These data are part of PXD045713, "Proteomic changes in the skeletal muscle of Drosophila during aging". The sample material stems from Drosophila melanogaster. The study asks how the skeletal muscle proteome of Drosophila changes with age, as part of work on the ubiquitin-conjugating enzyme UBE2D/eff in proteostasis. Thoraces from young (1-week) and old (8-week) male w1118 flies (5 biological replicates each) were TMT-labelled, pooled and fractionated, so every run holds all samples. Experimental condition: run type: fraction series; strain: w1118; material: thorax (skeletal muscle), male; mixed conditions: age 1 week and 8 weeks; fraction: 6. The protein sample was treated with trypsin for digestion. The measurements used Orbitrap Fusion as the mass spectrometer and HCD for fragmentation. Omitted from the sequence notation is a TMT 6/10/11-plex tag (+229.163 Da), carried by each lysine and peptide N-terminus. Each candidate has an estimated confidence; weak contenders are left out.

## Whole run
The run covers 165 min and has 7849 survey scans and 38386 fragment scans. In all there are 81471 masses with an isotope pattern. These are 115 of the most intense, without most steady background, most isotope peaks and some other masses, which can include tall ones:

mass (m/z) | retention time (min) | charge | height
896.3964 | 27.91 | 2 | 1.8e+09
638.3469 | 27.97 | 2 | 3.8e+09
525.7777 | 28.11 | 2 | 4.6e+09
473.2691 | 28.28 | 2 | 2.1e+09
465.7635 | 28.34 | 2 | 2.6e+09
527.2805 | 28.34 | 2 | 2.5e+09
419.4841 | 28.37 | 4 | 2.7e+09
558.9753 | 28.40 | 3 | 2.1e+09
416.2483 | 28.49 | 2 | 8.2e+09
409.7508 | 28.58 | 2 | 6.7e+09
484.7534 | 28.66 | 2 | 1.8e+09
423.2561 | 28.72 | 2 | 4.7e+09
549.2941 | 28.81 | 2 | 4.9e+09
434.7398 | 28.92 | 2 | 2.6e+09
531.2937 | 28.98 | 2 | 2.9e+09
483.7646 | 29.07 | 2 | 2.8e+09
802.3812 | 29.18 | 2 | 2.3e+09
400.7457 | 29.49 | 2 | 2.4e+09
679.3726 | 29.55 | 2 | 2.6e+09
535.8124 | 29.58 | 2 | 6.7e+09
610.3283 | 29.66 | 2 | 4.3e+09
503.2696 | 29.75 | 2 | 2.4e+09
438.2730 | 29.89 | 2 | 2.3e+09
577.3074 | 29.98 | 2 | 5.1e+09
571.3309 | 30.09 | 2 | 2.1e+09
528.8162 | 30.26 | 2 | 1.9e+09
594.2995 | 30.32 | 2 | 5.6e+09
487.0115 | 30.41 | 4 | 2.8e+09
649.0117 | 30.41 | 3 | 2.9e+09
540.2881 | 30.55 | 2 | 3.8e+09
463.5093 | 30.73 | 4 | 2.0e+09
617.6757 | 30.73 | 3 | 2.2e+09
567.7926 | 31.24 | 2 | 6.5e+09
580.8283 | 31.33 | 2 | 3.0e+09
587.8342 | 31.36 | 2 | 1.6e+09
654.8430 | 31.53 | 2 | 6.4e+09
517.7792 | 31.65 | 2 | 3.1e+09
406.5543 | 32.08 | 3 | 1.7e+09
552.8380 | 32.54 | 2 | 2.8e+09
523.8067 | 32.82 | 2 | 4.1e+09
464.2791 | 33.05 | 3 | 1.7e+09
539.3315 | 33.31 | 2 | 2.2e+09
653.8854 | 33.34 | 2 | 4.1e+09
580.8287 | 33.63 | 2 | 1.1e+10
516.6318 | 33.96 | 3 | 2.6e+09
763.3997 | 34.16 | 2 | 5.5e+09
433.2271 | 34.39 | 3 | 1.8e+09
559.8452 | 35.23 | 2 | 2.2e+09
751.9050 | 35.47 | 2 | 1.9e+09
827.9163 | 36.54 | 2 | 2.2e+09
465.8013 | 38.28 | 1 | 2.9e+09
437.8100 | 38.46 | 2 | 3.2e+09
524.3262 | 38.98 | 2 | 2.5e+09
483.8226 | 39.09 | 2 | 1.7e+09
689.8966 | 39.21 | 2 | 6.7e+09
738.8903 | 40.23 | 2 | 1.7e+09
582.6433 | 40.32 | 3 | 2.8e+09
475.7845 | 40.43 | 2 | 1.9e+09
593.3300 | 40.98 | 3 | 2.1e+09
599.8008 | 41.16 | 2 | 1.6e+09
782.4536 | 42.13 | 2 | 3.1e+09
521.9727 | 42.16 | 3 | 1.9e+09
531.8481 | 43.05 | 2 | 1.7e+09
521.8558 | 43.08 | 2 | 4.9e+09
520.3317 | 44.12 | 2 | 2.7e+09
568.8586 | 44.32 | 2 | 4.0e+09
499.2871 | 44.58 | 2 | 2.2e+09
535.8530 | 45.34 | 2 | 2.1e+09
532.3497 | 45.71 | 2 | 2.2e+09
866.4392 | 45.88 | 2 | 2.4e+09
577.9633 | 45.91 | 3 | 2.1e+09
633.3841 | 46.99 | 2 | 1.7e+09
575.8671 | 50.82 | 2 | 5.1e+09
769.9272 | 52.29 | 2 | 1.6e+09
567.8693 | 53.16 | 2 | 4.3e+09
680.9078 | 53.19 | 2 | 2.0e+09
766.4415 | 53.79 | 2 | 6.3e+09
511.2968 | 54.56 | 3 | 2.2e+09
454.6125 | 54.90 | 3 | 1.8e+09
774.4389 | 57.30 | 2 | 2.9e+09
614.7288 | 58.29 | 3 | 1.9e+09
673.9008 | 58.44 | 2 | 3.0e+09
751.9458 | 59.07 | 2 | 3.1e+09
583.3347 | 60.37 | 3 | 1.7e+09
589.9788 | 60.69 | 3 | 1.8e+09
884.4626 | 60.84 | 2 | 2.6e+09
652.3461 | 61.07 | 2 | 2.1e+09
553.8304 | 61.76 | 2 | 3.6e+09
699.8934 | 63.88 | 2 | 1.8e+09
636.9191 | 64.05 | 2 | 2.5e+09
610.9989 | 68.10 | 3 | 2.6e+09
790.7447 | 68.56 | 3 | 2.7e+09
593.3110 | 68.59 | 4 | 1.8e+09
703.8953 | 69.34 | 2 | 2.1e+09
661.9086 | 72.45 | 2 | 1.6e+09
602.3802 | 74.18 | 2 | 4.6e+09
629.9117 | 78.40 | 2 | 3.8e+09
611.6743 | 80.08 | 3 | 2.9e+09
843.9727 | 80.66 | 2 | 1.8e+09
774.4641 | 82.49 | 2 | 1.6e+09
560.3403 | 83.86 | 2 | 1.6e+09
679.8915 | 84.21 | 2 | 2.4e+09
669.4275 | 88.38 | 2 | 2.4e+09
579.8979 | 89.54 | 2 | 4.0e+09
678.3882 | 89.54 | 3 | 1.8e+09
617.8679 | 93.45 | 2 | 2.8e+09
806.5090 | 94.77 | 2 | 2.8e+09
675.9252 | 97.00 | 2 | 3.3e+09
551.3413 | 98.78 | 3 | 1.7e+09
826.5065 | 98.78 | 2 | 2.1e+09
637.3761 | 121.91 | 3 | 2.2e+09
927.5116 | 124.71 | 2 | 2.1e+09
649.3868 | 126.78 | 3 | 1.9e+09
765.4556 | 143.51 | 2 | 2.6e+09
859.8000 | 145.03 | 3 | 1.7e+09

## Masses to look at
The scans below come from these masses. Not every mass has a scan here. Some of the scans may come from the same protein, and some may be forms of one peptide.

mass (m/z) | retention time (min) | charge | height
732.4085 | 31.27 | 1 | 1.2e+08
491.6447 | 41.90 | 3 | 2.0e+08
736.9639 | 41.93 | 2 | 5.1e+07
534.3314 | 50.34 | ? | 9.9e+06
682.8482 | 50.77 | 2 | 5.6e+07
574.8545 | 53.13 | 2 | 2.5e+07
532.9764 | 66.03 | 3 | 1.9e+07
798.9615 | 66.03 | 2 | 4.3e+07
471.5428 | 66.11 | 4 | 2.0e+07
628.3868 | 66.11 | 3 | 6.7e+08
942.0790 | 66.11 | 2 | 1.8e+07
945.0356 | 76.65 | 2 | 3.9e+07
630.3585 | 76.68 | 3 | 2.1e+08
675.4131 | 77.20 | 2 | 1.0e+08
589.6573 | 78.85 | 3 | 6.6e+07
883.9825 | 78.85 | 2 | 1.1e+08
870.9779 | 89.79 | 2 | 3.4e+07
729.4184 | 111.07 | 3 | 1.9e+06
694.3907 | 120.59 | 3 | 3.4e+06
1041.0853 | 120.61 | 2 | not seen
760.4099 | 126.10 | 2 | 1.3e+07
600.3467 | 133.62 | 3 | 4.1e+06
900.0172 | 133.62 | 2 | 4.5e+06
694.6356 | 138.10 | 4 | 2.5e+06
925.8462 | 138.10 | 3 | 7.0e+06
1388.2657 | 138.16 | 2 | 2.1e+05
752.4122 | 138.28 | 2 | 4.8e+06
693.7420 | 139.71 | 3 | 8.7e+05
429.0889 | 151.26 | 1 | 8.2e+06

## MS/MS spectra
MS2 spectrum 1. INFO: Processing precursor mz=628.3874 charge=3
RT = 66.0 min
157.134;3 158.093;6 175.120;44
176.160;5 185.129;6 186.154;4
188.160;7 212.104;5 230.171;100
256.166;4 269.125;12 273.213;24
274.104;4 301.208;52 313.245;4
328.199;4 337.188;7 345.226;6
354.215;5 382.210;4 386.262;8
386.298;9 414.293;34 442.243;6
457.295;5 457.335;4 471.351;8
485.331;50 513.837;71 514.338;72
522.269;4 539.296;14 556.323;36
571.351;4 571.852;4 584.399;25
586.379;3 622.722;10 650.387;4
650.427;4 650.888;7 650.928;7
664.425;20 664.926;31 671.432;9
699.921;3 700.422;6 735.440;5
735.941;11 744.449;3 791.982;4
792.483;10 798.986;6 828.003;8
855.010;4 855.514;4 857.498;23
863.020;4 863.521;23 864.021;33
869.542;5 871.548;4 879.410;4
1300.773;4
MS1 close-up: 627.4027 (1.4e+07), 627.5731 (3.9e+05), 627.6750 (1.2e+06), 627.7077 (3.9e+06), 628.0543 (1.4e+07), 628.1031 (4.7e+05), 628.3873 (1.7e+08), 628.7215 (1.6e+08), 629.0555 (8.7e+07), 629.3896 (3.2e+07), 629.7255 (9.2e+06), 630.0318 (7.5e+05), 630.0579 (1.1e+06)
Candidates, best first:
#1 ALAVSADLKPNGIR (secure)
Peak assignments:
ion	m/z
internal LA-CO	157.134
y1-NH3	158.093
y1	175.120
internal LA	185.129
internal PN	212.104
intact tag	230.171
internal PNG	269.125
a1	273.213
internal SAD	274.104
b1	301.208
y3-NH3	328.199
y3	345.226
internal PNGI	382.210
a2	386.298
b2	414.293
y4-NH3	442.243
y6(2+)	457.295
a3	457.335
internal LK	471.351
b3	485.331
y7(2+)	513.837
y7(2+) isotope	514.338
y5-NH3	539.296
y5	556.323
y8(2+)	571.351
y8(2+) isotope	571.852
b4	584.399
internal DLK	586.379
y10(2+)	650.387
b9(2+)	664.425
b9(2+) isotope	664.926
b5	671.432
y11(2+)	699.921
y11(2+) isotope	700.422
y12(2+)	735.440
y13(2+)	791.982
b7	857.498

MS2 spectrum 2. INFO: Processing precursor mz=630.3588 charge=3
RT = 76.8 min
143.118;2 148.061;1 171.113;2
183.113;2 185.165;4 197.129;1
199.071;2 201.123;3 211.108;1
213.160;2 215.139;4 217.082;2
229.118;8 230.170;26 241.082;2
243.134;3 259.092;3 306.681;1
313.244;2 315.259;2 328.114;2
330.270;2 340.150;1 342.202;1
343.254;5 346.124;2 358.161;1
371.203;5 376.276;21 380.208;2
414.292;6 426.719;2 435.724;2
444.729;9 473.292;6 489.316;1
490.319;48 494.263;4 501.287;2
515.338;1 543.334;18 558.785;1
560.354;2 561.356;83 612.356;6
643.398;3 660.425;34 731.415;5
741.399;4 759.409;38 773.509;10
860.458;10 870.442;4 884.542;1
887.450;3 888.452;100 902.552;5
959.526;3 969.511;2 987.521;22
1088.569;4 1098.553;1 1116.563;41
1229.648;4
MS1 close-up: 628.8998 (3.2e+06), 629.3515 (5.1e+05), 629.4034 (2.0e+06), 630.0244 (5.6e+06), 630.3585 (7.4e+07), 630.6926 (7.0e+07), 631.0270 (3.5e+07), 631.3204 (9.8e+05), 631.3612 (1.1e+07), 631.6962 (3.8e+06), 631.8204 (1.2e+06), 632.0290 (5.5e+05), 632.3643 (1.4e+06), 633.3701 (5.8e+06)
Candidates, best first:
#1 LAESEEVELVANK (secure)
Peak assignments:
ion	m/z
internal VA-CO	143.118
internal VA	171.113
internal LV-CO	185.165
internal ES-H2O	199.071
internal EV-CO	201.123
internal EV-H2O	211.108
internal LV	213.160
internal EL-CO	215.139
internal ES	217.082
internal EV	229.118
intact tag	230.170
internal EE-H2O	241.082
internal EL	243.134
internal EE	259.092
a1	315.259
internal ESE-H2O	328.114
internal EEV-H2O	340.150
internal VEL	342.202
b1	343.254
internal ESE	346.124
internal EEV	358.161
y1	376.276
b2	414.292
y2-NH3	473.292
y2	490.319
a3	515.338
b3	543.334
y3	561.356
b4-H2O	612.356
y4-NH3	643.398
y4	660.425
a5	731.415
b5-H2O	741.399
b5	759.409
y5	773.509
a6	860.458
b6-H2O	870.442
y6-H2O	884.542
b6	888.452
y6	902.552
a7	959.526
b7-H2O	969.511
b7	987.521
a8	1088.569
b8-H2O	1098.553
b8	1116.563
b9	1229.648

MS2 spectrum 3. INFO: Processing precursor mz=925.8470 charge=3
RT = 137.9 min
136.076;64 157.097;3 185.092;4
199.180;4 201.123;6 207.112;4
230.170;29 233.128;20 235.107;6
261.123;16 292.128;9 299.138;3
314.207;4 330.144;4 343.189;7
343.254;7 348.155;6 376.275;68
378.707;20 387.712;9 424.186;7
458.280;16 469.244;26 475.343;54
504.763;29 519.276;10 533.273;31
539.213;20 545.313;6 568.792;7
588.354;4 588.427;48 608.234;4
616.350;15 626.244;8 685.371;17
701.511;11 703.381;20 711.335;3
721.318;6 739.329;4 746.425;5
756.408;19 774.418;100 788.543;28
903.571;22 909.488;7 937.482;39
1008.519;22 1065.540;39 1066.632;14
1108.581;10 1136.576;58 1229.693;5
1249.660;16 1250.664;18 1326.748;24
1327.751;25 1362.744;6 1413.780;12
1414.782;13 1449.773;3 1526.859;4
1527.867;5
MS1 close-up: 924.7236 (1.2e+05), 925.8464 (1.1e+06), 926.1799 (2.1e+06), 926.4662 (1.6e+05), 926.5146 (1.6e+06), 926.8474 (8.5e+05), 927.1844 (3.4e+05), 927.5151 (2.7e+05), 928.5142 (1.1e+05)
Candidates, best first:
#1 LDSASAYAGAIISPYYDSLLVK (secure)
Peak assignments:
ion	m/z
imm(Y)	136.076
internal SP-CO	157.097
internal SP	185.092
internal IS	201.123
internal AY-CO	207.112
intact tag	230.170
internal PY-CO	233.128
internal AY	235.107
internal PY	261.123
internal YAG	292.128
internal IIS	314.207
internal SPY-H2O	330.144
b1	343.254
internal SPY	348.155
y1	376.275
internal PYY	424.186
b2	458.280
y2	475.343
internal PYYD	539.213
b3	545.313
a4	588.354
y3	588.427
b4	616.350
internal PYYDS	626.244
b5-H2O	685.371
y4	701.511
b5	703.381
internal PYYDSL	739.329
a6	746.425
b6-H2O	756.408
b6	774.418
y5	788.543
y6	903.571
a7	909.488
b7	937.482
b8	1008.519
b9	1065.540
y7	1066.632
a10	1108.581
b10	1136.576
y8	1229.693
b11	1249.660
b11 isotope	1250.664
y9	1326.748
y9 isotope	1327.751
b12	1362.744
y10	1413.780
y10 isotope	1414.782
b13	1449.773
y11	1526.859
y11 isotope	1527.867

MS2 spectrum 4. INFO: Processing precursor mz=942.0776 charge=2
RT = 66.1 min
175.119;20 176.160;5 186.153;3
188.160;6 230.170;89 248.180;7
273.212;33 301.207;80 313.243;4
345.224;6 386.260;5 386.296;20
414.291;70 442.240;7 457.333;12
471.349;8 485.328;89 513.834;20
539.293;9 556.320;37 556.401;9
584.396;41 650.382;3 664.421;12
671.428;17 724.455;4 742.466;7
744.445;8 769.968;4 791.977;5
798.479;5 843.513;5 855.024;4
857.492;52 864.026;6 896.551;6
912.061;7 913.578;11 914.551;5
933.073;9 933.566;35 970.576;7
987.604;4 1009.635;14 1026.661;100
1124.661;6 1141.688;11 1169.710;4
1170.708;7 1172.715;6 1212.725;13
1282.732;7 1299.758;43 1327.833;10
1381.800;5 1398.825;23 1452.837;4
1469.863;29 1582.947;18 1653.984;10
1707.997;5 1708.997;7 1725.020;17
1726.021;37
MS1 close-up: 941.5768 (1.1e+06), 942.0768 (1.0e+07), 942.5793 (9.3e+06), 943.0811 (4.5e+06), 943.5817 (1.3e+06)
Same neutral mass as scan 1, at another charge and at about the same time. The peaks in common include scan 1's b7, b9(2+), y1, y3, y5, y7(2+), y10(2+) and y13(2+).
Candidates, best first:
#1 ALAVSADLKPNGIR (secure)
Peak assignments:
ion	m/z
y1	175.119
intact tag	230.170
a1	273.212
b1	301.207
y3	345.224
a2	386.296
b2	414.291
y4-NH3	442.240
a3	457.333
internal LK	471.349
b3	485.328
y7(2+)	513.834
y5-NH3	539.293
y5	556.320
a4	556.401
b4	584.396
y10(2+)	650.382
b9(2+)	664.421
b5	671.428
b6-H2O	724.455
b6	742.466
b11(2+)	769.968
y13(2+)	791.977
b12(2+)	798.479
b13(2+)	855.024
b7	857.492
y6-NH3	896.551
y6	913.578
precursor-H2O(2+)	933.073
precursor-NH3(2+)	933.566
b8	970.576
y7-NH3	1009.635
y7	1026.661
y8-NH3	1124.661
y8	1141.688
y9	1212.725
y10-NH3	1282.732
y10	1299.758
b9	1327.833
y11-NH3	1381.800
y11	1398.825
y12-NH3	1452.837
y12	1469.863
y13	1582.947

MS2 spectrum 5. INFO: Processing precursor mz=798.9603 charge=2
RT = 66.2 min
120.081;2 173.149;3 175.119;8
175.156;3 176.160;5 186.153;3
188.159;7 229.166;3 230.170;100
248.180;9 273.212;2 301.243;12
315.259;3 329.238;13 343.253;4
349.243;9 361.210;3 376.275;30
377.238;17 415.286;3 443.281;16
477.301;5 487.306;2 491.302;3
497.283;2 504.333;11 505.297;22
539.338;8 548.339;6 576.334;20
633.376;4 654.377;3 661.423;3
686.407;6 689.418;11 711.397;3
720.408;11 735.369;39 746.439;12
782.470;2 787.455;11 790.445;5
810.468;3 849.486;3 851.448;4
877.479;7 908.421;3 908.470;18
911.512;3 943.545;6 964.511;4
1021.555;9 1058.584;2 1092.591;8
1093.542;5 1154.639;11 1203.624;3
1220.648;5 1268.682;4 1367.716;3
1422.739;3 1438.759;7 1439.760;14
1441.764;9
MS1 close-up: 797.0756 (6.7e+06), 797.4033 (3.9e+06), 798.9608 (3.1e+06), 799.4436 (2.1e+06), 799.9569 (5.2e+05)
Candidates, best first:
#1 VNPNGVTFYK (secure)
Peak assignments:
ion	m/z
imm(F)	120.081
intact tag	230.170
a1	301.243
b1	329.238
y1	376.275
a2	415.286
b2	443.281
y2	539.338
b4	654.377
y3	686.407
b5	711.397
a6	782.470
y4	787.455
precursor-NH3(2+)	790.445
b6	810.468
b7	911.512
y6	943.545
b8	1058.584
y8	1154.639
b9-H2O	1203.624
y9	1268.682
Probable second peptide in the scan: FQALGMSEQK [z=2] - y2 504.333, b2 505.297, b3 576.334, y3 633.376, b4 689.418, y4 720.408, b5 746.439, y5 851.448, b6 877.479, y6 908.470, b7 964.511, y7 1021.555, y8 1092.591, y9 1220.648

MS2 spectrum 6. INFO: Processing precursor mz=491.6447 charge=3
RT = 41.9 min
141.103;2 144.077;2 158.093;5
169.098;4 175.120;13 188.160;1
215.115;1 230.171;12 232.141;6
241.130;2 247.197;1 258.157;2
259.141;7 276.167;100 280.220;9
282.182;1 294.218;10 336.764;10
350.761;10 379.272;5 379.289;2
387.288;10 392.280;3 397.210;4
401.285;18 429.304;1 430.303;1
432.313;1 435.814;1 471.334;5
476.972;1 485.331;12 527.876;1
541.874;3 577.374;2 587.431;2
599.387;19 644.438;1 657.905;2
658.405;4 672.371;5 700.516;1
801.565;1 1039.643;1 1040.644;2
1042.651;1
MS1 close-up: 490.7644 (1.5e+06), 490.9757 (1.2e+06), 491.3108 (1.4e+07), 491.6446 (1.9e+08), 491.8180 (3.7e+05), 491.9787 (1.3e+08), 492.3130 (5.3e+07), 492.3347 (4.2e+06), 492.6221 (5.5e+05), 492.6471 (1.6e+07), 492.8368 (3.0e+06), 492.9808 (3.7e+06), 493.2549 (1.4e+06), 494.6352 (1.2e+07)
Candidates, best first:
#1 KLTPALDTR (secure)
Peak assignments:
ion	m/z
internal PA-CO	141.103
y1-NH3	158.093
internal PA	169.098
y1	175.120
intact tag	230.171
y2-H2O	258.157
y2-NH3	259.141
y2	276.167
internal PAL	282.182
b1(2+)	294.218
b2(2+)	350.761
b3-H2O(2+)	392.280
internal PALD	397.210
b3(2+)	401.285
b5(2+)	485.331
b6(2+)	541.874
b1	587.431
b7(2+)	599.387
y6	672.371
b2	700.516
b3	801.565

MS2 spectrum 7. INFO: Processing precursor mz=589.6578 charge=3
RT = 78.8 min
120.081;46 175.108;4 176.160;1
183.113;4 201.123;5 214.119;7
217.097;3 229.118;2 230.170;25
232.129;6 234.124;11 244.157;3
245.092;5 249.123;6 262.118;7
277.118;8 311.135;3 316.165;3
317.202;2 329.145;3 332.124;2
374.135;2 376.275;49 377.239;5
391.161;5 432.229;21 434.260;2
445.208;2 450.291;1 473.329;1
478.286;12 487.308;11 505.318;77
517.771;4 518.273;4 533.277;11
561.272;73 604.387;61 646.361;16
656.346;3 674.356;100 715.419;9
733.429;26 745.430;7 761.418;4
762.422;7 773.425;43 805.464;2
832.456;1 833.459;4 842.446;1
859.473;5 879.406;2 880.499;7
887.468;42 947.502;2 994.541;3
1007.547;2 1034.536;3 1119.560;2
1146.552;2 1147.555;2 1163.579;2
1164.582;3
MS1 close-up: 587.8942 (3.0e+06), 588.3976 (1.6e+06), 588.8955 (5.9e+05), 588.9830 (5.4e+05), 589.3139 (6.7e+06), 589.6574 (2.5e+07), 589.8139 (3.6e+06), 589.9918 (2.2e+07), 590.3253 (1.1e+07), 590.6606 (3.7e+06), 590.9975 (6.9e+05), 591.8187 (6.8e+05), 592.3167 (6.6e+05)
Candidates, best first:
#1 SDELVNFEVEK (secure)
Peak assignments:
ion	m/z
imm(F)	120.081
internal EV-CO	201.123
internal VN	214.119
internal EV	229.118
intact tag	230.170
internal NF-CO	234.124
y2-H2O(2+)	244.157
internal FE-CO	249.123
internal NF	262.118
internal FE	277.118
b1	317.202
y1	376.275
internal NFE	391.161
b2	432.229
y2-H2O	487.308
y2	505.318
a3	533.277
b3	561.272
y3	604.387
a4	646.361
b4-H2O	656.346
b4	674.356
y4-H2O	715.419
y4	733.429
a5	745.430
b5	773.425
a6	859.473
y5	880.499
b6	887.468
y6	994.541
b7	1034.536
b8-NH3	1146.552
b8	1163.579

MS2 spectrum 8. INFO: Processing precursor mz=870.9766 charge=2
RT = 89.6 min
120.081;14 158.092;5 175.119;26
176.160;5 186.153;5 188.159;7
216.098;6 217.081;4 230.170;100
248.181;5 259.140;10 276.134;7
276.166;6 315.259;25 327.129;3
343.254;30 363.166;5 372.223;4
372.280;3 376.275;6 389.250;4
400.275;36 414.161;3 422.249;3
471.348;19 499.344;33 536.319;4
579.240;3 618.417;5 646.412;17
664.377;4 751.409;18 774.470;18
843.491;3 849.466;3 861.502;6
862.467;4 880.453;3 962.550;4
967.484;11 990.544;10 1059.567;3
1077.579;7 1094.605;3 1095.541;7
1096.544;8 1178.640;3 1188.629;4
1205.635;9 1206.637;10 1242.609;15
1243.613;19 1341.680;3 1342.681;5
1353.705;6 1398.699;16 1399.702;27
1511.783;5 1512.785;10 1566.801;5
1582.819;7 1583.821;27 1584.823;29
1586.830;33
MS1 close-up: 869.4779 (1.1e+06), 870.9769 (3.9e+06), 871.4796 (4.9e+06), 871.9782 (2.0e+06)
Candidates, best first:
#1 LGVFQSESQFITR (secure)
Peak assignments:
ion	m/z
imm(F)	120.081
y1-NH3	158.092
y1	175.119
internal QS	216.098
internal SE	217.081
intact tag	230.170
y2-NH3	259.140
internal FQ	276.134
y2	276.166
a1	315.259
b1	343.254
internal FQS	363.166
y3-NH3	372.223
a2	372.280
y3	389.250
b2	400.275
a3	471.348
b3	499.344
y4	536.319
a4	618.417
b4	646.412
y5	664.377
y6	751.409
b5	774.470
b6-H2O	843.491
b6	861.502
precursor-NH3(2+)	862.467
y7	880.453
a7	962.550
y8	967.484
b7	990.544
b8-H2O	1059.567
b8	1077.579
y9	1095.541
y9 isotope	1096.544
b9	1205.635
b9 isotope	1206.637
y10	1242.609
y10 isotope	1243.613
y11	1341.680
y11 isotope	1342.681
y12	1398.699
y12 isotope	1399.702

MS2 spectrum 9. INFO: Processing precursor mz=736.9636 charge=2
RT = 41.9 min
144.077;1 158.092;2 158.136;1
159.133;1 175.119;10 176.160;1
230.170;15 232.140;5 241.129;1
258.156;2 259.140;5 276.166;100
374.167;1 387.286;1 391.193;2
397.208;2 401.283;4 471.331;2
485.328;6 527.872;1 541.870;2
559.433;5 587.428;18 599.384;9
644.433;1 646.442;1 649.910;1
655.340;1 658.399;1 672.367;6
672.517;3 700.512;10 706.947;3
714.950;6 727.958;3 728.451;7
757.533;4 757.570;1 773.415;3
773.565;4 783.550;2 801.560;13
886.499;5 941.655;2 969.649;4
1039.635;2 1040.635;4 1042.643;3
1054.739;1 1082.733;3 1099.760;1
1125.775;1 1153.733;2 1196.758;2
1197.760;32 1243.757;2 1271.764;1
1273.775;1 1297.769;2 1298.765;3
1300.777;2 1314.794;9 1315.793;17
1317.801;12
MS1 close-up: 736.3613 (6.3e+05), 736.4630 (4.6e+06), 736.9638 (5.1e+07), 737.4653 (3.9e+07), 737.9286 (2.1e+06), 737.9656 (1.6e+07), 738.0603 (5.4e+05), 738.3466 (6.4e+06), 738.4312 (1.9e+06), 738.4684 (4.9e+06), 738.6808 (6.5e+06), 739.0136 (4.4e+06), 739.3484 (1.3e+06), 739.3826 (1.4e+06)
Same neutral mass as scan 6, in a different charge state and at about the same time. The peaks in common include scan 6's b2, b3, b5(2+), b6(2+), b7(2+), y1, y2 and y6.
Candidates, best first:
#1 KLTPALDTR (secure)
Peak assignments:
ion	m/z
y1-NH3	158.092
y1	175.119
intact tag	230.170
y2-H2O	258.156
y2-NH3	259.140
y2	276.166
y3-NH3	374.167
y3	391.193
internal PALD	397.208
b5(2+)	485.328
b6(2+)	541.870
a1	559.433
b1	587.428
b7(2+)	599.384
b8(2+)	649.910
y6-NH3	655.340
y6	672.367
a2	672.517
b2	700.512
precursor-H2O(2+)	727.958
precursor-NH3(2+)	728.451
y7	773.415
a3	773.565
b3-H2O	783.550
b3	801.560
y8	886.499
a5	941.655
b5	969.649
a6	1054.739
b6	1082.733
b7	1197.760

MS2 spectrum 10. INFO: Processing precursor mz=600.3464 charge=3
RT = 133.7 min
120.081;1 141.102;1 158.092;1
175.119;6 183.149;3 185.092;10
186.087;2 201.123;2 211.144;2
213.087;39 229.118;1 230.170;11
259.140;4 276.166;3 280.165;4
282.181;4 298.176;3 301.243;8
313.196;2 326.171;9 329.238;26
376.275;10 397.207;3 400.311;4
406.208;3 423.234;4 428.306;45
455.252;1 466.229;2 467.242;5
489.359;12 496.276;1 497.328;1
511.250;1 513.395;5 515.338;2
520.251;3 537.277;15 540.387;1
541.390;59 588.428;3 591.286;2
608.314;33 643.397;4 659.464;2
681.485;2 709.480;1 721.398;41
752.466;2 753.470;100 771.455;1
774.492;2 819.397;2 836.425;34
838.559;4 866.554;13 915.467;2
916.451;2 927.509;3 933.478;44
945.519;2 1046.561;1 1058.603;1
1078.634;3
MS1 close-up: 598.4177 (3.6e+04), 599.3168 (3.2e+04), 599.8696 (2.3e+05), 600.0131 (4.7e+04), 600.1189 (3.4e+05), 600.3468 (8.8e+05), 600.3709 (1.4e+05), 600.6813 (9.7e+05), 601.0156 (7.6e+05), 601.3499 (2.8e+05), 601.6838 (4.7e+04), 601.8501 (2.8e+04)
Candidates, best first:
#1 VVLPDLPDIANFTR (secure)
Peak assignments:
ion	m/z
imm(F)	120.081
y1-NH3	158.092
y1	175.119
internal LP-CO	183.149
internal PD-CO	185.092
internal AN	186.087
internal DL-CO	201.123
internal LP	211.144
internal PD	213.087
internal DL	229.118
intact tag	230.170
y2-NH3	259.140
y2	276.166
a1	301.243
internal LPD	326.171
b1	329.238
internal PDIA	397.207
a2	400.311
y3-NH3	406.208
y3	423.234
b2	428.306
y8(2+)	467.242
internal PDIAN	511.250
a3	513.395
y4-NH3	520.251
y4	537.277
b3	541.390
y5-NH3	591.286
y5	608.314
y6	721.398
b5	753.470
y7-NH3	819.397
y7	836.425
a6	838.559
b6	866.554
y8-H2O	915.467
y8-NH3	916.451
y8	933.478
y9	1046.561
b8	1078.634

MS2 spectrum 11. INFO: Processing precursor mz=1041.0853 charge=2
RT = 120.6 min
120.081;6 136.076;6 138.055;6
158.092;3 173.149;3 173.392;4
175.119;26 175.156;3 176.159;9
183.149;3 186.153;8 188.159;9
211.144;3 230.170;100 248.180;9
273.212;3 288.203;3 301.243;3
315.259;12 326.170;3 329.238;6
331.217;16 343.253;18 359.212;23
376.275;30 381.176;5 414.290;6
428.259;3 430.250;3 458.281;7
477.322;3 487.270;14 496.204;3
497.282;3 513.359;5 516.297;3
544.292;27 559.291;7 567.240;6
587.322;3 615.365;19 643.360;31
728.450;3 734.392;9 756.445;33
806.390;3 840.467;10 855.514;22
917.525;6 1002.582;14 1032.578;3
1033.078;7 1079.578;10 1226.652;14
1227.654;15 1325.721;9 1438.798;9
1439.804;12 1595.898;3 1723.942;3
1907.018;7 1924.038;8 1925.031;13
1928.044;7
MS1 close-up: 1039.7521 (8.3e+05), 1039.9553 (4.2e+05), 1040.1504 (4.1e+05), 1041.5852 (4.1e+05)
Candidates, best first:
#1 EQGVLVFYNGLSASVLR (secure)
Peak assignments:
ion	m/z
imm(F)	120.081
imm(Y)	136.076
y1-NH3	158.092
y1	175.119
intact tag	230.170
y2	288.203
a1	331.217
b1	359.212
b2	487.270
a3	516.297
b3	544.292
a4	615.365
b4	643.360
a5	728.450
b5	756.445
b6	855.514
b7	1002.582
precursor-NH3(2+)	1032.578
precursor-NH3(2+) isotope	1033.078
y10	1079.578
y11	1226.652
y11 isotope	1227.654
y12	1325.721
y13	1438.798
y13 isotope	1439.804

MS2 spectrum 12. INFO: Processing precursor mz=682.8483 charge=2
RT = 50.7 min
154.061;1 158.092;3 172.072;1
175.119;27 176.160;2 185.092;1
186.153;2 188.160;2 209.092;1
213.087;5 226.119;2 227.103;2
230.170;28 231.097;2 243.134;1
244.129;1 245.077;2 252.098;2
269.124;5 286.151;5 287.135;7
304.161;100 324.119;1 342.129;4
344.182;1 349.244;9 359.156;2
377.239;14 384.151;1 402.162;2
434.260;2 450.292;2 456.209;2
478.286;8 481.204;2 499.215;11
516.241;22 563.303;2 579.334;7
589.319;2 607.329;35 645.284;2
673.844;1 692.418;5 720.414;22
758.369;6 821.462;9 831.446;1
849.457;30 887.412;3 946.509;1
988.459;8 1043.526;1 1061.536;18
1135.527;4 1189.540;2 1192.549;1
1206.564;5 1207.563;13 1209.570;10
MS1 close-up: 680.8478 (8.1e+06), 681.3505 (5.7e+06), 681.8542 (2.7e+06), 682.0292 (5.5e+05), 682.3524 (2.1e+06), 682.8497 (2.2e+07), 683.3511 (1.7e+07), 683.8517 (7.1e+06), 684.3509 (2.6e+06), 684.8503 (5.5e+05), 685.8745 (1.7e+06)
Candidates, best first:
#1 FTELEPDER (secure)
Peak assignments:
ion	m/z
y1-NH3	158.092
y1	175.119
internal PD-CO	185.092
internal EP-H2O	209.092
internal PD	213.087
internal EP	227.103
intact tag	230.170
internal TE	231.097
internal EL	243.134
internal DE	245.077
y2-H2O	286.151
y2-NH3	287.135
y2	304.161
internal EPD-H2O	324.119
internal EPD	342.129
internal TEL	344.182
a1	349.244
b1	377.239
y3-NH3	402.162
a2	450.292
b2	478.286
y4-NH3	499.215
y4	516.241
a3	579.334
b3-H2O	589.319
b3	607.329
y5	645.284
precursor-H2O(2+)	673.844
a4	692.418
b4	720.414
y6	758.369
a5	821.462
b5-H2O	831.446
b5	849.457
y7	887.412
b6	946.509
y8	988.459
b7-H2O	1043.526
b7	1061.536

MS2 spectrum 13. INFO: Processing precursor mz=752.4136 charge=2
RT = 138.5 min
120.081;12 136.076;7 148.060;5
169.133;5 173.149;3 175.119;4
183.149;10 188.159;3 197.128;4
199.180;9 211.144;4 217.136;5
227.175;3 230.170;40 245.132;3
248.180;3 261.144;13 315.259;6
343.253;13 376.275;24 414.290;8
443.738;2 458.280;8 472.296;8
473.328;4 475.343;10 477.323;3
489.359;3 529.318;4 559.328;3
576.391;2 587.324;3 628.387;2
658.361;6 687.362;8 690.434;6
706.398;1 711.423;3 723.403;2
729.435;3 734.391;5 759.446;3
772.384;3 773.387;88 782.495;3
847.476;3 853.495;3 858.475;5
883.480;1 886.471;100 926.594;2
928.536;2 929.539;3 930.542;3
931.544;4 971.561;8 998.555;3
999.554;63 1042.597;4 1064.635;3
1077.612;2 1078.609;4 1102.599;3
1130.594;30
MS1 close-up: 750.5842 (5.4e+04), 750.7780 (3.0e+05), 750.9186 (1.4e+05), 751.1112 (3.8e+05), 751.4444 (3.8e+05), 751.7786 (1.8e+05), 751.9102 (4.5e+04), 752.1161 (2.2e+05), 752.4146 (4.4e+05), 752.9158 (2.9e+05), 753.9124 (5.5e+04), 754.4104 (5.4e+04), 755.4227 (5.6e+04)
Candidates, best first:
#1 LEGEDLIMIIE (secure)
Peak assignments:
ion	m/z
y1	148.060
internal LI-CO	199.180
internal IM-CO	217.136
internal LI	227.175
intact tag	230.170
internal IM	245.132
y2	261.144
a1	315.259
b1	343.253
b2	472.296
b3	529.318
b4	658.361
b5	773.387
a6	858.475
b6	886.471
a7	971.561
b7	999.554
a8	1102.599
b8	1130.594

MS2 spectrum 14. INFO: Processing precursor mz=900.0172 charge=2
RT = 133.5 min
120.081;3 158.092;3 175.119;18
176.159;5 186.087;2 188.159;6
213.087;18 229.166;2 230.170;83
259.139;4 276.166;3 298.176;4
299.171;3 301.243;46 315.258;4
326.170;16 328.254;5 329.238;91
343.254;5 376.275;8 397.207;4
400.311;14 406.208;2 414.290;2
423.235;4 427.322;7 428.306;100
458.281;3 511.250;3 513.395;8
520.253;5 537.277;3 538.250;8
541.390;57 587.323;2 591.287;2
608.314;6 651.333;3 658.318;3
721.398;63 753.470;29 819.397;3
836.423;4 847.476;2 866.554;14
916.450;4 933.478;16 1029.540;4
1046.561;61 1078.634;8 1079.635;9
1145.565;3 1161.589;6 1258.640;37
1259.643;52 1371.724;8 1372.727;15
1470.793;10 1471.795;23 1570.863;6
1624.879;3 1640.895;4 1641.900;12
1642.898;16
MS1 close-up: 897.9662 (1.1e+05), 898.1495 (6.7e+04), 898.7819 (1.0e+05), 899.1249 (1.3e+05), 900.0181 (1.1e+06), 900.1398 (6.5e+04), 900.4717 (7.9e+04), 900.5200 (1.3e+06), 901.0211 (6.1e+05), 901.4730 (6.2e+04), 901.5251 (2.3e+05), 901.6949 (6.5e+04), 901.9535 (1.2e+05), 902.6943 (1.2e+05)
Same neutral mass as scan 10, in a different charge state and at about the same time. Recurring here: that scan's y2, y3, y4, y5, y6, y7, y8 and y9.
Candidates, best first:
#1 VVLPDLPDIANFTR (secure)
Peak assignments:
ion	m/z
imm(F)	120.081
y1-NH3	158.092
y1	175.119
internal AN	186.087
internal PD	213.087
intact tag	230.170
y2-NH3	259.139
y2	276.166
internal IAN	299.171
a1	301.243
internal LPD	326.170
b1	329.238
internal PDIA	397.207
a2	400.311
y3-NH3	406.208
y3	423.235
b2	428.306
internal PDIAN	511.250
a3	513.395
y4-NH3	520.253
y4	537.277
internal PDLPD	538.250
b3	541.390
y5-NH3	591.287
y5	608.314
internal PDLPDI	651.333
internal PDIANF	658.318
y6	721.398
b5	753.470
y7-NH3	819.397
y7	836.423
b6	866.554
y8-NH3	916.450
y8	933.478
y9-NH3	1029.540
y9	1046.561
b8	1078.634
b8 isotope	1079.635
y10	1161.589
y11	1258.640
y11 isotope	1259.643
y12	1371.724
y13	1470.793

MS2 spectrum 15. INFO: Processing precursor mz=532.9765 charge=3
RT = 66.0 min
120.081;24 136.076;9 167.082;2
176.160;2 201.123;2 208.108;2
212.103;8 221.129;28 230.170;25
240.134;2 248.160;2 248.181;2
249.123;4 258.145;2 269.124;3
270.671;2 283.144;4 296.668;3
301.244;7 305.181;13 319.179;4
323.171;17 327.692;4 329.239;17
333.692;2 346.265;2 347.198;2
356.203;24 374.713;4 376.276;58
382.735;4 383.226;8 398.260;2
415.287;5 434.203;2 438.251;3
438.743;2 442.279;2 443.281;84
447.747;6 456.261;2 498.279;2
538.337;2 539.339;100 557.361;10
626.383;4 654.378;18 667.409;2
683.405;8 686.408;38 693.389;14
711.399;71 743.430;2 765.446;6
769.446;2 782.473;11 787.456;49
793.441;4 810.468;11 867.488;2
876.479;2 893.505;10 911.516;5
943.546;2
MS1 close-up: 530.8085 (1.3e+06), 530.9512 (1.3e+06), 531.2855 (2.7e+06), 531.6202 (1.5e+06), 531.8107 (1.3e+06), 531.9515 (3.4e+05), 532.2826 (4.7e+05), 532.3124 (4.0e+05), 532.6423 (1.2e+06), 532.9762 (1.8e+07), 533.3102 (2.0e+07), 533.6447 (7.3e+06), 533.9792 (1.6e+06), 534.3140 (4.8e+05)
The same neutral mass as scan 5, in a different charge state and at about the same time. The peaks in common include scan 5's b5, b6, b7, y1, y2, y3, y4 and y6.
Candidates, best first:
#1 VNPNGVTFYK (secure)
Peak assignments:
ion	m/z
imm(F)	120.081
imm(Y)	136.076
internal VT	201.123
internal NP	212.103
internal TF-CO	221.129
intact tag	230.170
internal GVT-H2O	240.134
internal TF	249.123
internal GVT	258.145
internal PNG	269.124
a1	301.244
b1	329.239
y1	376.276
a2	415.287
b2	443.281
y2	539.339
a4	626.383
b4	654.378
a5	683.405
y3	686.408
b5-H2O	693.389
b5	711.399
y4-H2O	769.446
a6	782.473
y4	787.456
b6-NH3	793.441
b6	810.468
b7-H2O	893.505
b7	911.516
y6	943.546

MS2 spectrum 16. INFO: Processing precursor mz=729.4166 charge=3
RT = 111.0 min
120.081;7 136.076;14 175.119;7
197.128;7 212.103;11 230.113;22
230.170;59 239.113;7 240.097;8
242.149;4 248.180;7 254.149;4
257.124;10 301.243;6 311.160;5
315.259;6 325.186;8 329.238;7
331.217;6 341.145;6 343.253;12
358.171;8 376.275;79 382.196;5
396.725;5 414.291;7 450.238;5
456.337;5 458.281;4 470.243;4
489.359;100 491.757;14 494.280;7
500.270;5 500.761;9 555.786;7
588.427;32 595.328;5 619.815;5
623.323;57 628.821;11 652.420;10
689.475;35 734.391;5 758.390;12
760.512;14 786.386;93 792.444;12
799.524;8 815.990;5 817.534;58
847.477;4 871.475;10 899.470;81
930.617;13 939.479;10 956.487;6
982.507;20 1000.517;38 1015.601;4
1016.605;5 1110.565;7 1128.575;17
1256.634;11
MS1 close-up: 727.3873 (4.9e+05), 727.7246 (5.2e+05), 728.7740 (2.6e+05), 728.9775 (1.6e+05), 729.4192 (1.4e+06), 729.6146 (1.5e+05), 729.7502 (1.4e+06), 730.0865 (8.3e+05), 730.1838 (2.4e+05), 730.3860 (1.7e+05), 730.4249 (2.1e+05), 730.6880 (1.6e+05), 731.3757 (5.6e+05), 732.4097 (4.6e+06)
Candidates, best first:
#1 TYEYLTQQLGATVLK (probable)
Peak assignments:
ion	m/z
imm(Y)	136.076
internal TQ-H2O	212.103
internal TQ	230.113
intact tag	230.170
internal QL	242.149
internal QQ	257.124
b1	331.217
internal TQQ	358.171
y1	376.275
y2	489.359
b2	494.280
y3	588.427
a3	595.328
b3	623.323
y4	689.475
a4	758.390
y5	760.512
b4	786.386
y6-H2O	799.524
y6	817.534
a5	871.475
b5	899.470
y7	930.617
b6-H2O	982.507
b6	1000.517
b7-H2O	1110.565
b7	1128.575
b8	1256.634

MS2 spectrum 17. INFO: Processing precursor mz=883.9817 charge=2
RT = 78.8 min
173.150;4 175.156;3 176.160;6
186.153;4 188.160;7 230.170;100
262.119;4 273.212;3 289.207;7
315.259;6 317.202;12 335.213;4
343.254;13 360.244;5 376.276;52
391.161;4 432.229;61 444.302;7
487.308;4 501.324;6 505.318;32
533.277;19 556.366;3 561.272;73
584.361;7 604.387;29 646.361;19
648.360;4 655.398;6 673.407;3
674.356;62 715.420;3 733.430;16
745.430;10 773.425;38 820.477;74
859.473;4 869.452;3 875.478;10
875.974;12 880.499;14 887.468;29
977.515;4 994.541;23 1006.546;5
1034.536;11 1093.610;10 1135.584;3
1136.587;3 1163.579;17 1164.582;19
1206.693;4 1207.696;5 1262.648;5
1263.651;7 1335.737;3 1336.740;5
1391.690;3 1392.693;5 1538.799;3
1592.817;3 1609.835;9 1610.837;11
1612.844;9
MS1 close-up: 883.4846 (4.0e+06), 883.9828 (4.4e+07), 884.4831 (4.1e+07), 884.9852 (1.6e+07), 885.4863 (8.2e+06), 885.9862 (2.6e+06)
The same neutral mass as scan 7, at another charge and at about the same time. The peaks in common include scan 7's b7, b8, y1, y2, y3, y4, y5 and y6.
Candidates, best first:
#1 SDELVNFEVEK (secure)
Peak assignments:
ion	m/z
intact tag	230.170
internal NF	262.119
a1	289.207
b1	317.202
y1	376.276
internal NFE	391.161
b2	432.229
y2-H2O	487.308
y2	505.318
a3	533.277
b3	561.272
y3	604.387
a4	646.361
b4	674.356
y4-H2O	715.420
y4	733.430
a5	745.430
b5	773.425
a6	859.473
b6-H2O	869.452
precursor-NH3(2+)	875.478
precursor-NH3(2+) isotope	875.974
y5	880.499
b6	887.468
y6-NH3	977.515
y6	994.541
a7	1006.546
b7	1034.536
y7	1093.610
a8	1135.584
a8 isotope	1136.587
b8	1163.579
b8 isotope	1164.582
y8	1206.693
y8 isotope	1207.696
b9	1262.648
b9 isotope	1263.651
y9	1335.737
b10	1391.690
b10 isotope	1392.693

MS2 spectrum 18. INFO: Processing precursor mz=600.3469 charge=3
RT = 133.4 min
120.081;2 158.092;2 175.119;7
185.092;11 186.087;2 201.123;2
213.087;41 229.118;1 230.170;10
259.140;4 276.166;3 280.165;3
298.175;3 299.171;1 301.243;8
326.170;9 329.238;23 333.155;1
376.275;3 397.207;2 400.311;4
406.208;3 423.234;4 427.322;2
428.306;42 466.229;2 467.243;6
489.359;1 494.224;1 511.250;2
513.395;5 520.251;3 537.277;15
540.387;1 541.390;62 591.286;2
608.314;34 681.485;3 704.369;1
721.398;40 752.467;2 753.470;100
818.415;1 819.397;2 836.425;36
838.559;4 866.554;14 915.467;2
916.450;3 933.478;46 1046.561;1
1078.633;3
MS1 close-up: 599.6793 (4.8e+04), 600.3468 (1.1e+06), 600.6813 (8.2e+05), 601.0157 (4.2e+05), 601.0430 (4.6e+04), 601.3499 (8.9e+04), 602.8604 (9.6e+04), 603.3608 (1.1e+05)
Same neutral mass as scan 14, at another charge and at about the same time. Shared peaks include scan 14's y2, y3, y4, y5, y6, y7, y8 and y9.
Candidates, best first:
#1 VVLPDLPDIANFTR (secure)
Peak assignments:
ion	m/z
imm(F)	120.081
y1-NH3	158.092
y1	175.119
internal PD-CO	185.092
internal AN	186.087
internal DL-CO	201.123
internal PD	213.087
internal DL	229.118
intact tag	230.170
y2-NH3	259.140
y2	276.166
internal IAN	299.171
a1	301.243
internal LPD	326.170
b1	329.238
internal ANF	333.155
internal PDIA	397.207
a2	400.311
y3-NH3	406.208
y3	423.234
b2	428.306
y8(2+)	467.243
internal PDIAN	511.250
a3	513.395
y4-NH3	520.251
y4	537.277
b3	541.390
y5-NH3	591.286
y5	608.314
y6-NH3	704.369
y6	721.398
b5	753.470
y7-H2O	818.415
y7-NH3	819.397
y7	836.425
a6	838.559
b6	866.554
y8-H2O	915.467
y8-NH3	916.450
y8	933.478
y9	1046.561
b8	1078.633

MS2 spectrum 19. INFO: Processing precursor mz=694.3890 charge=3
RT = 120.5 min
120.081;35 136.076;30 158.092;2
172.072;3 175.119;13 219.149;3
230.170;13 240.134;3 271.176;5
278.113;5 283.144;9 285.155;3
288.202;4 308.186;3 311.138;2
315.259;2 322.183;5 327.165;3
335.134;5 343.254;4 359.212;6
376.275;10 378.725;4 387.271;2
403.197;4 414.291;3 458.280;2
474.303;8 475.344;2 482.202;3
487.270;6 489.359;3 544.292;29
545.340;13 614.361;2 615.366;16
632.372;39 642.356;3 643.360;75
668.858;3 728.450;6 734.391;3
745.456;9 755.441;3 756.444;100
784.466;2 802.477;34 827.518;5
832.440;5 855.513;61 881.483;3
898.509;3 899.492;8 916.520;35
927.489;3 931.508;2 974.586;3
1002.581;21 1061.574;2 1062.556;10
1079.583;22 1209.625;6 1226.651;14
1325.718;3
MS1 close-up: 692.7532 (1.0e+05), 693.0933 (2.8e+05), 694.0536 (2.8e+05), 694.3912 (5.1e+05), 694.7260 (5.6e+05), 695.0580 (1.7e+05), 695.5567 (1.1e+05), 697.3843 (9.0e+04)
The same neutral mass as scan 11, in a different charge state and at about the same time. Shared peaks include scan 11's b5, b6, b7, y1, y2, y10, y11 and y12.
Candidates, best first:
#1 EQGVLVFYNGLSASVLR (secure)
Peak assignments:
ion	m/z
imm(F)	120.081
imm(Y)	136.076
y1-NH3	158.092
internal NG	172.072
y1	175.119
intact tag	230.170
y2-NH3	271.176
internal YN	278.113
internal FY-CO	283.144
internal QGV	285.155
y2	288.202
internal FY	311.138
internal YNG	335.134
b1	359.212
y3	387.271
y4	474.303
internal FYNG	482.202
b2	487.270
b3	544.292
y5	545.340
y6-H2O	614.361
a4	615.366
y6	632.372
b4	643.360
a5	728.450
y7	745.456
b5	756.444
y8-H2O	784.466
y8	802.477
a6	827.518
b6	855.513
y9-H2O	898.509
y9-NH3	899.492
y9	916.520
a7	974.586
b7	1002.581
y10-H2O	1061.574
y10-NH3	1062.556
y10	1079.583
y11-NH3	1209.625
y11	1226.651
y12	1325.718

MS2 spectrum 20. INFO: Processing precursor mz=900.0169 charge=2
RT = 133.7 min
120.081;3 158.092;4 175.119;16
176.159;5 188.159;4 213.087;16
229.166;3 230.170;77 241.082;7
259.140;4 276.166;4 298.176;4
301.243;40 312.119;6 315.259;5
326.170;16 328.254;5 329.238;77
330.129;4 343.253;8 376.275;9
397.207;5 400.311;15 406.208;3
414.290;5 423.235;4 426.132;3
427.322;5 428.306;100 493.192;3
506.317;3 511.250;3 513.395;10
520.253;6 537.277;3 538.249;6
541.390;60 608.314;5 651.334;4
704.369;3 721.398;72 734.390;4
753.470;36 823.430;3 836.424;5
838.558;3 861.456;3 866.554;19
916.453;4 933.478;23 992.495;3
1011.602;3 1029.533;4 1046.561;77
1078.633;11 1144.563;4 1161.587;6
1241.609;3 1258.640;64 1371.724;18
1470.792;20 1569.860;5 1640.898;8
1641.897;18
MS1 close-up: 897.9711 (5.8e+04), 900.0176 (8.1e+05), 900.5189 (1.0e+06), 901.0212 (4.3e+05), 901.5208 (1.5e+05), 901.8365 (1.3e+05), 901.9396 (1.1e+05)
The same neutral mass as scan 18, at another charge and at about the same time. Recurring here: scan 18's y2, y3, y4, y5, y6, y7, y8 and y9.
Candidates, best first:
#1 VVLPDLPDIANFTR (secure)
Peak assignments:
ion	m/z
imm(F)	120.081
y1-NH3	158.092
y1	175.119
internal PD	213.087
intact tag	230.170
y2-NH3	259.140
y2	276.166
a1	301.243
internal LPD	326.170
b1	329.238
internal PDIA	397.207
a2	400.311
y3-NH3	406.208
y3	423.235
b2	428.306
internal PDIAN	511.250
a3	513.395
y4-NH3	520.253
y4	537.277
internal PDLPD	538.249
b3	541.390
y5	608.314
internal PDLPDI	651.334
y6-NH3	704.369
y6	721.398
b5	753.470
y7	836.424
a6	838.558
b6	866.554
y8-NH3	916.453
y8	933.478
y9-NH3	1029.533
y9	1046.561
b8	1078.633
y10-NH3	1144.563
y10	1161.587
y11-NH3	1241.609
y11	1258.640
y12	1371.724
y13	1470.792

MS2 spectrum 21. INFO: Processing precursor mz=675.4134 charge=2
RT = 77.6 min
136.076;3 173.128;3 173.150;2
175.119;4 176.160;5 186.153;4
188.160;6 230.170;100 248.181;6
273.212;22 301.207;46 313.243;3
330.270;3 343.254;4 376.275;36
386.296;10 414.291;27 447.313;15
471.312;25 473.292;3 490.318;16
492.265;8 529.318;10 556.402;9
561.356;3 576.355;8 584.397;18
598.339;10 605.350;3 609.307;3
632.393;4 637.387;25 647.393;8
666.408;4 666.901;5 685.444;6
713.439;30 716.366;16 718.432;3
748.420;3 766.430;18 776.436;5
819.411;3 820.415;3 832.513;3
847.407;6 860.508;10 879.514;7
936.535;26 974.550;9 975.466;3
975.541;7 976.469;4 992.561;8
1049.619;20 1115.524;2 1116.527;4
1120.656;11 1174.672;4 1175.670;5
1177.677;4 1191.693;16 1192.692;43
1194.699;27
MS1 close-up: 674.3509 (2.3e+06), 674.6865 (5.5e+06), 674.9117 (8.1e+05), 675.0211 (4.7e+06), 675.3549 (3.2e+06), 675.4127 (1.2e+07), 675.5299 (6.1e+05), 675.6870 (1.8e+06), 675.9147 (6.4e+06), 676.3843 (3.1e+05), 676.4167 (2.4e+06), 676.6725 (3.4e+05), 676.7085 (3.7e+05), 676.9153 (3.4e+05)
Candidates, best first:
#1 ALGLEFNK (secure)
Peak assignments:
ion	m/z
intact tag	230.170
a1	273.212
b1	301.207
y1	376.275
a2	386.296
b2	414.291
b3	471.312
y2-NH3	473.292
y2	490.318
a4	556.402
b4	584.397
y3	637.387
precursor-H2O(2+)	666.408
precursor-NH3(2+)	666.901
a5	685.444
b5	713.439
y4-H2O	748.420
y4	766.430
a6	832.513
b6	860.508
y5	879.514
y6	936.535
b7	974.550
y7	1049.619
Probable second peptide in the scan: FDIIAGQK [z=2] - b2 492.265, y3 561.356, b3 605.350, y4 632.393, b4 718.432

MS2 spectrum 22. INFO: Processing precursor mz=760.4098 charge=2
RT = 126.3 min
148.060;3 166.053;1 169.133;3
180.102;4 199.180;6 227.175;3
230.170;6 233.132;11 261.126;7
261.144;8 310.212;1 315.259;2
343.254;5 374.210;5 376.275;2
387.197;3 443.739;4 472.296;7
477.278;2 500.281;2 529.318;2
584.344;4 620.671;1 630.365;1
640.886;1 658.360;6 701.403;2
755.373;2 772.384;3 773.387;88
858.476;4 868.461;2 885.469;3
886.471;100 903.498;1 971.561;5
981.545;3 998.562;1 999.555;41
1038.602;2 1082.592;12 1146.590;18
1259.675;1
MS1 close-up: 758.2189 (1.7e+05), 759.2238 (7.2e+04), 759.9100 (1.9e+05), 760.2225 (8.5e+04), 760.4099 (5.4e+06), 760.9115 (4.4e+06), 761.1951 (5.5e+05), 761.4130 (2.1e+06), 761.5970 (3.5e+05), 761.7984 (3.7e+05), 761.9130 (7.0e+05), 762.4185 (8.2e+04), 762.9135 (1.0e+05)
Against scan 13, this peptide measures about 15.99 Da heavier. Shared peaks include scan 13's b2, b3, b4, b5, b6, b7, y1 and y2. Moved by the same mass: that scan's b8 to 1146.590.
Candidates, best first:
#1 LEGEDLIM[+15.9949]IIE (secure)
Peak assignments:
ion	m/z
y1	148.060
internal LI-CO	199.180
internal LI	227.175
intact tag	230.170
internal IM[+15.9949]-CO	233.132
internal IM[+15.9949]	261.126
y2	261.144
a1	315.259
b1	343.254
internal LIM[+15.9949]	374.210
b2	472.296
b3	529.318
a4	630.365
b4	658.360
b5-H2O	755.373
b5	773.387
a6	858.476
b6-H2O	868.461
b6	886.471
a7	971.561
b7-H2O	981.545
b7	999.555
b8-CH4SO	1082.592
b8	1146.590
b9	1259.675

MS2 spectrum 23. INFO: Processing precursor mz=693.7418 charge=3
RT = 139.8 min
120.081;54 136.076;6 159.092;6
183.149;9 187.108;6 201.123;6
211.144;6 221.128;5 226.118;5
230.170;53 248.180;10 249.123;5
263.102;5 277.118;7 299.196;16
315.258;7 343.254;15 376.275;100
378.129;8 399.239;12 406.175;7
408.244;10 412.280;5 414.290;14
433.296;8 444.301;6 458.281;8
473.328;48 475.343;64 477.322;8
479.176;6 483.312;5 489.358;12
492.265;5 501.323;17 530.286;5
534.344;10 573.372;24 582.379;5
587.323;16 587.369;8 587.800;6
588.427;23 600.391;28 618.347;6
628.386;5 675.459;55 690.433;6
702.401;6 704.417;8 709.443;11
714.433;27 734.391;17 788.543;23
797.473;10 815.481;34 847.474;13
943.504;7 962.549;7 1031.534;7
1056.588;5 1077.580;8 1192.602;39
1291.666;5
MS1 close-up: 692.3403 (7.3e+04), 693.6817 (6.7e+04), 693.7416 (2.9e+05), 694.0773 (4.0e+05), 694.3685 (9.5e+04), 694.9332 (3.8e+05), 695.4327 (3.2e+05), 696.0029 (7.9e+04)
Candidates, best first:
#1 LASVNTFDDVISLVK (secure)
Peak assignments:
ion	m/z
imm(F)	120.081
internal SV	187.108
internal IS	201.123
internal TF-CO	221.128
intact tag	230.170
internal TF	249.123
internal FD	263.102
a1	315.258
b1	343.254
y1	376.275
internal FDD	378.129
b2	414.290
a3	473.328
y2	475.343
internal TFDD	479.176
b3-H2O	483.312
b3	501.323
b4-H2O	582.379
y3	588.427
b4	600.391
y4	675.459
b5	714.433
y5	788.543
b6-H2O	797.473
b6	815.481
b7	962.549
b8	1077.580
b9	1192.602
b10	1291.666

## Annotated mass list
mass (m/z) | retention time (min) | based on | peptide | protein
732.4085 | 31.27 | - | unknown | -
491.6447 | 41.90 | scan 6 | KLTPALDTR | Tep4
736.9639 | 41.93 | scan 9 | KLTPALDTR | Tep4
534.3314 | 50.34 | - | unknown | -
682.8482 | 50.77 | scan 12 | FTELEPDER | Inx2
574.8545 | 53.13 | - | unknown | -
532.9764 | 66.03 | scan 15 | VNPNGVTFYK | Alpha-galactosidase (Q7K127)
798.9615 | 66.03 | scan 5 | VNPNGVTFYK | Alpha-galactosidase (Q7K127)
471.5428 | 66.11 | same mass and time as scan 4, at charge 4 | ALAVSADLKPNGIR | Pcb
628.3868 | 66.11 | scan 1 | ALAVSADLKPNGIR | Pcb
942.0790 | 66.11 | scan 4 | ALAVSADLKPNGIR | Pcb
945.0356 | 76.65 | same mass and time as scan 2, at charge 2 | LAESEEVELVANK | Inx2
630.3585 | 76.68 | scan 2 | LAESEEVELVANK | Inx2
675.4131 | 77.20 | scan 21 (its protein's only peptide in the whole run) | ALGLEFNK | GstD3 (rests on one peptide)
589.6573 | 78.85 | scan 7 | SDELVNFEVEK | Tep4
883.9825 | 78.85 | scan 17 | SDELVNFEVEK | Tep4
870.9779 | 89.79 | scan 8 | LGVFQSESQFITR | Alpha-galactosidase (Q7K127)
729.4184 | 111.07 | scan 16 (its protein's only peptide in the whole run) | TYEYLTQQLGATVLK | SD01790p (Q95TI3) (rests on one peptide)
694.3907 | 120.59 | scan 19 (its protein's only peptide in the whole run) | EQGVLVFYNGLSASVLR | Dic1 (rests on one peptide)
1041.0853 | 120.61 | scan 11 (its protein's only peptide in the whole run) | EQGVLVFYNGLSASVLR | Dic1 (rests on one peptide)
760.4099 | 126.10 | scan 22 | LEGEDLIM[+15.9949]IIE | Pcb
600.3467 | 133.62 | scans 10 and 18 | VVLPDLPDIANFTR | Tep4
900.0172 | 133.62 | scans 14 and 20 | VVLPDLPDIANFTR | Tep4
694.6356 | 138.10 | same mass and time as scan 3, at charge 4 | LDSASAYAGAIISPYYDSLLVK | Pcb
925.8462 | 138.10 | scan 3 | LDSASAYAGAIISPYYDSLLVK | Pcb
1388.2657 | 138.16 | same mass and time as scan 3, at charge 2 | LDSASAYAGAIISPYYDSLLVK | Pcb
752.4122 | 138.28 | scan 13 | LEGEDLIMIIE | Pcb
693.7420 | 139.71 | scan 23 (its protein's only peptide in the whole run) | LASVNTFDDVISLVK | Sirt1 (rests on one peptide)
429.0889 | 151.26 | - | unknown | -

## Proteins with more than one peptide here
- Scans 1, 3, 4, 13 and 22: 3 peptides of Pyruvate carboxylase (Pcb, Q0E9E2). These scans cover residues 409-430, 1080-1093 and 1187-1197 of its 1197 residues.
- Scans 2 and 12: 2 peptides of Innexin inx2 (Inx2, Q9V427). These scans cover residues 216-224 and 309-321 of its 367 residues.
- Scans 5, 8 and 15: 2 peptides of Alpha-galactosidase (CT24026, Q7K127). These scans cover residues 391-413 of its 417 residues.
- Scans 6, 7, 9, 10, 14, 17, 18 and 20: 3 peptides of TEP1-F (Tep4, M9PDR0). These scans cover residues 232-242, 463-476 and 1019-1027 of its 1498 residues.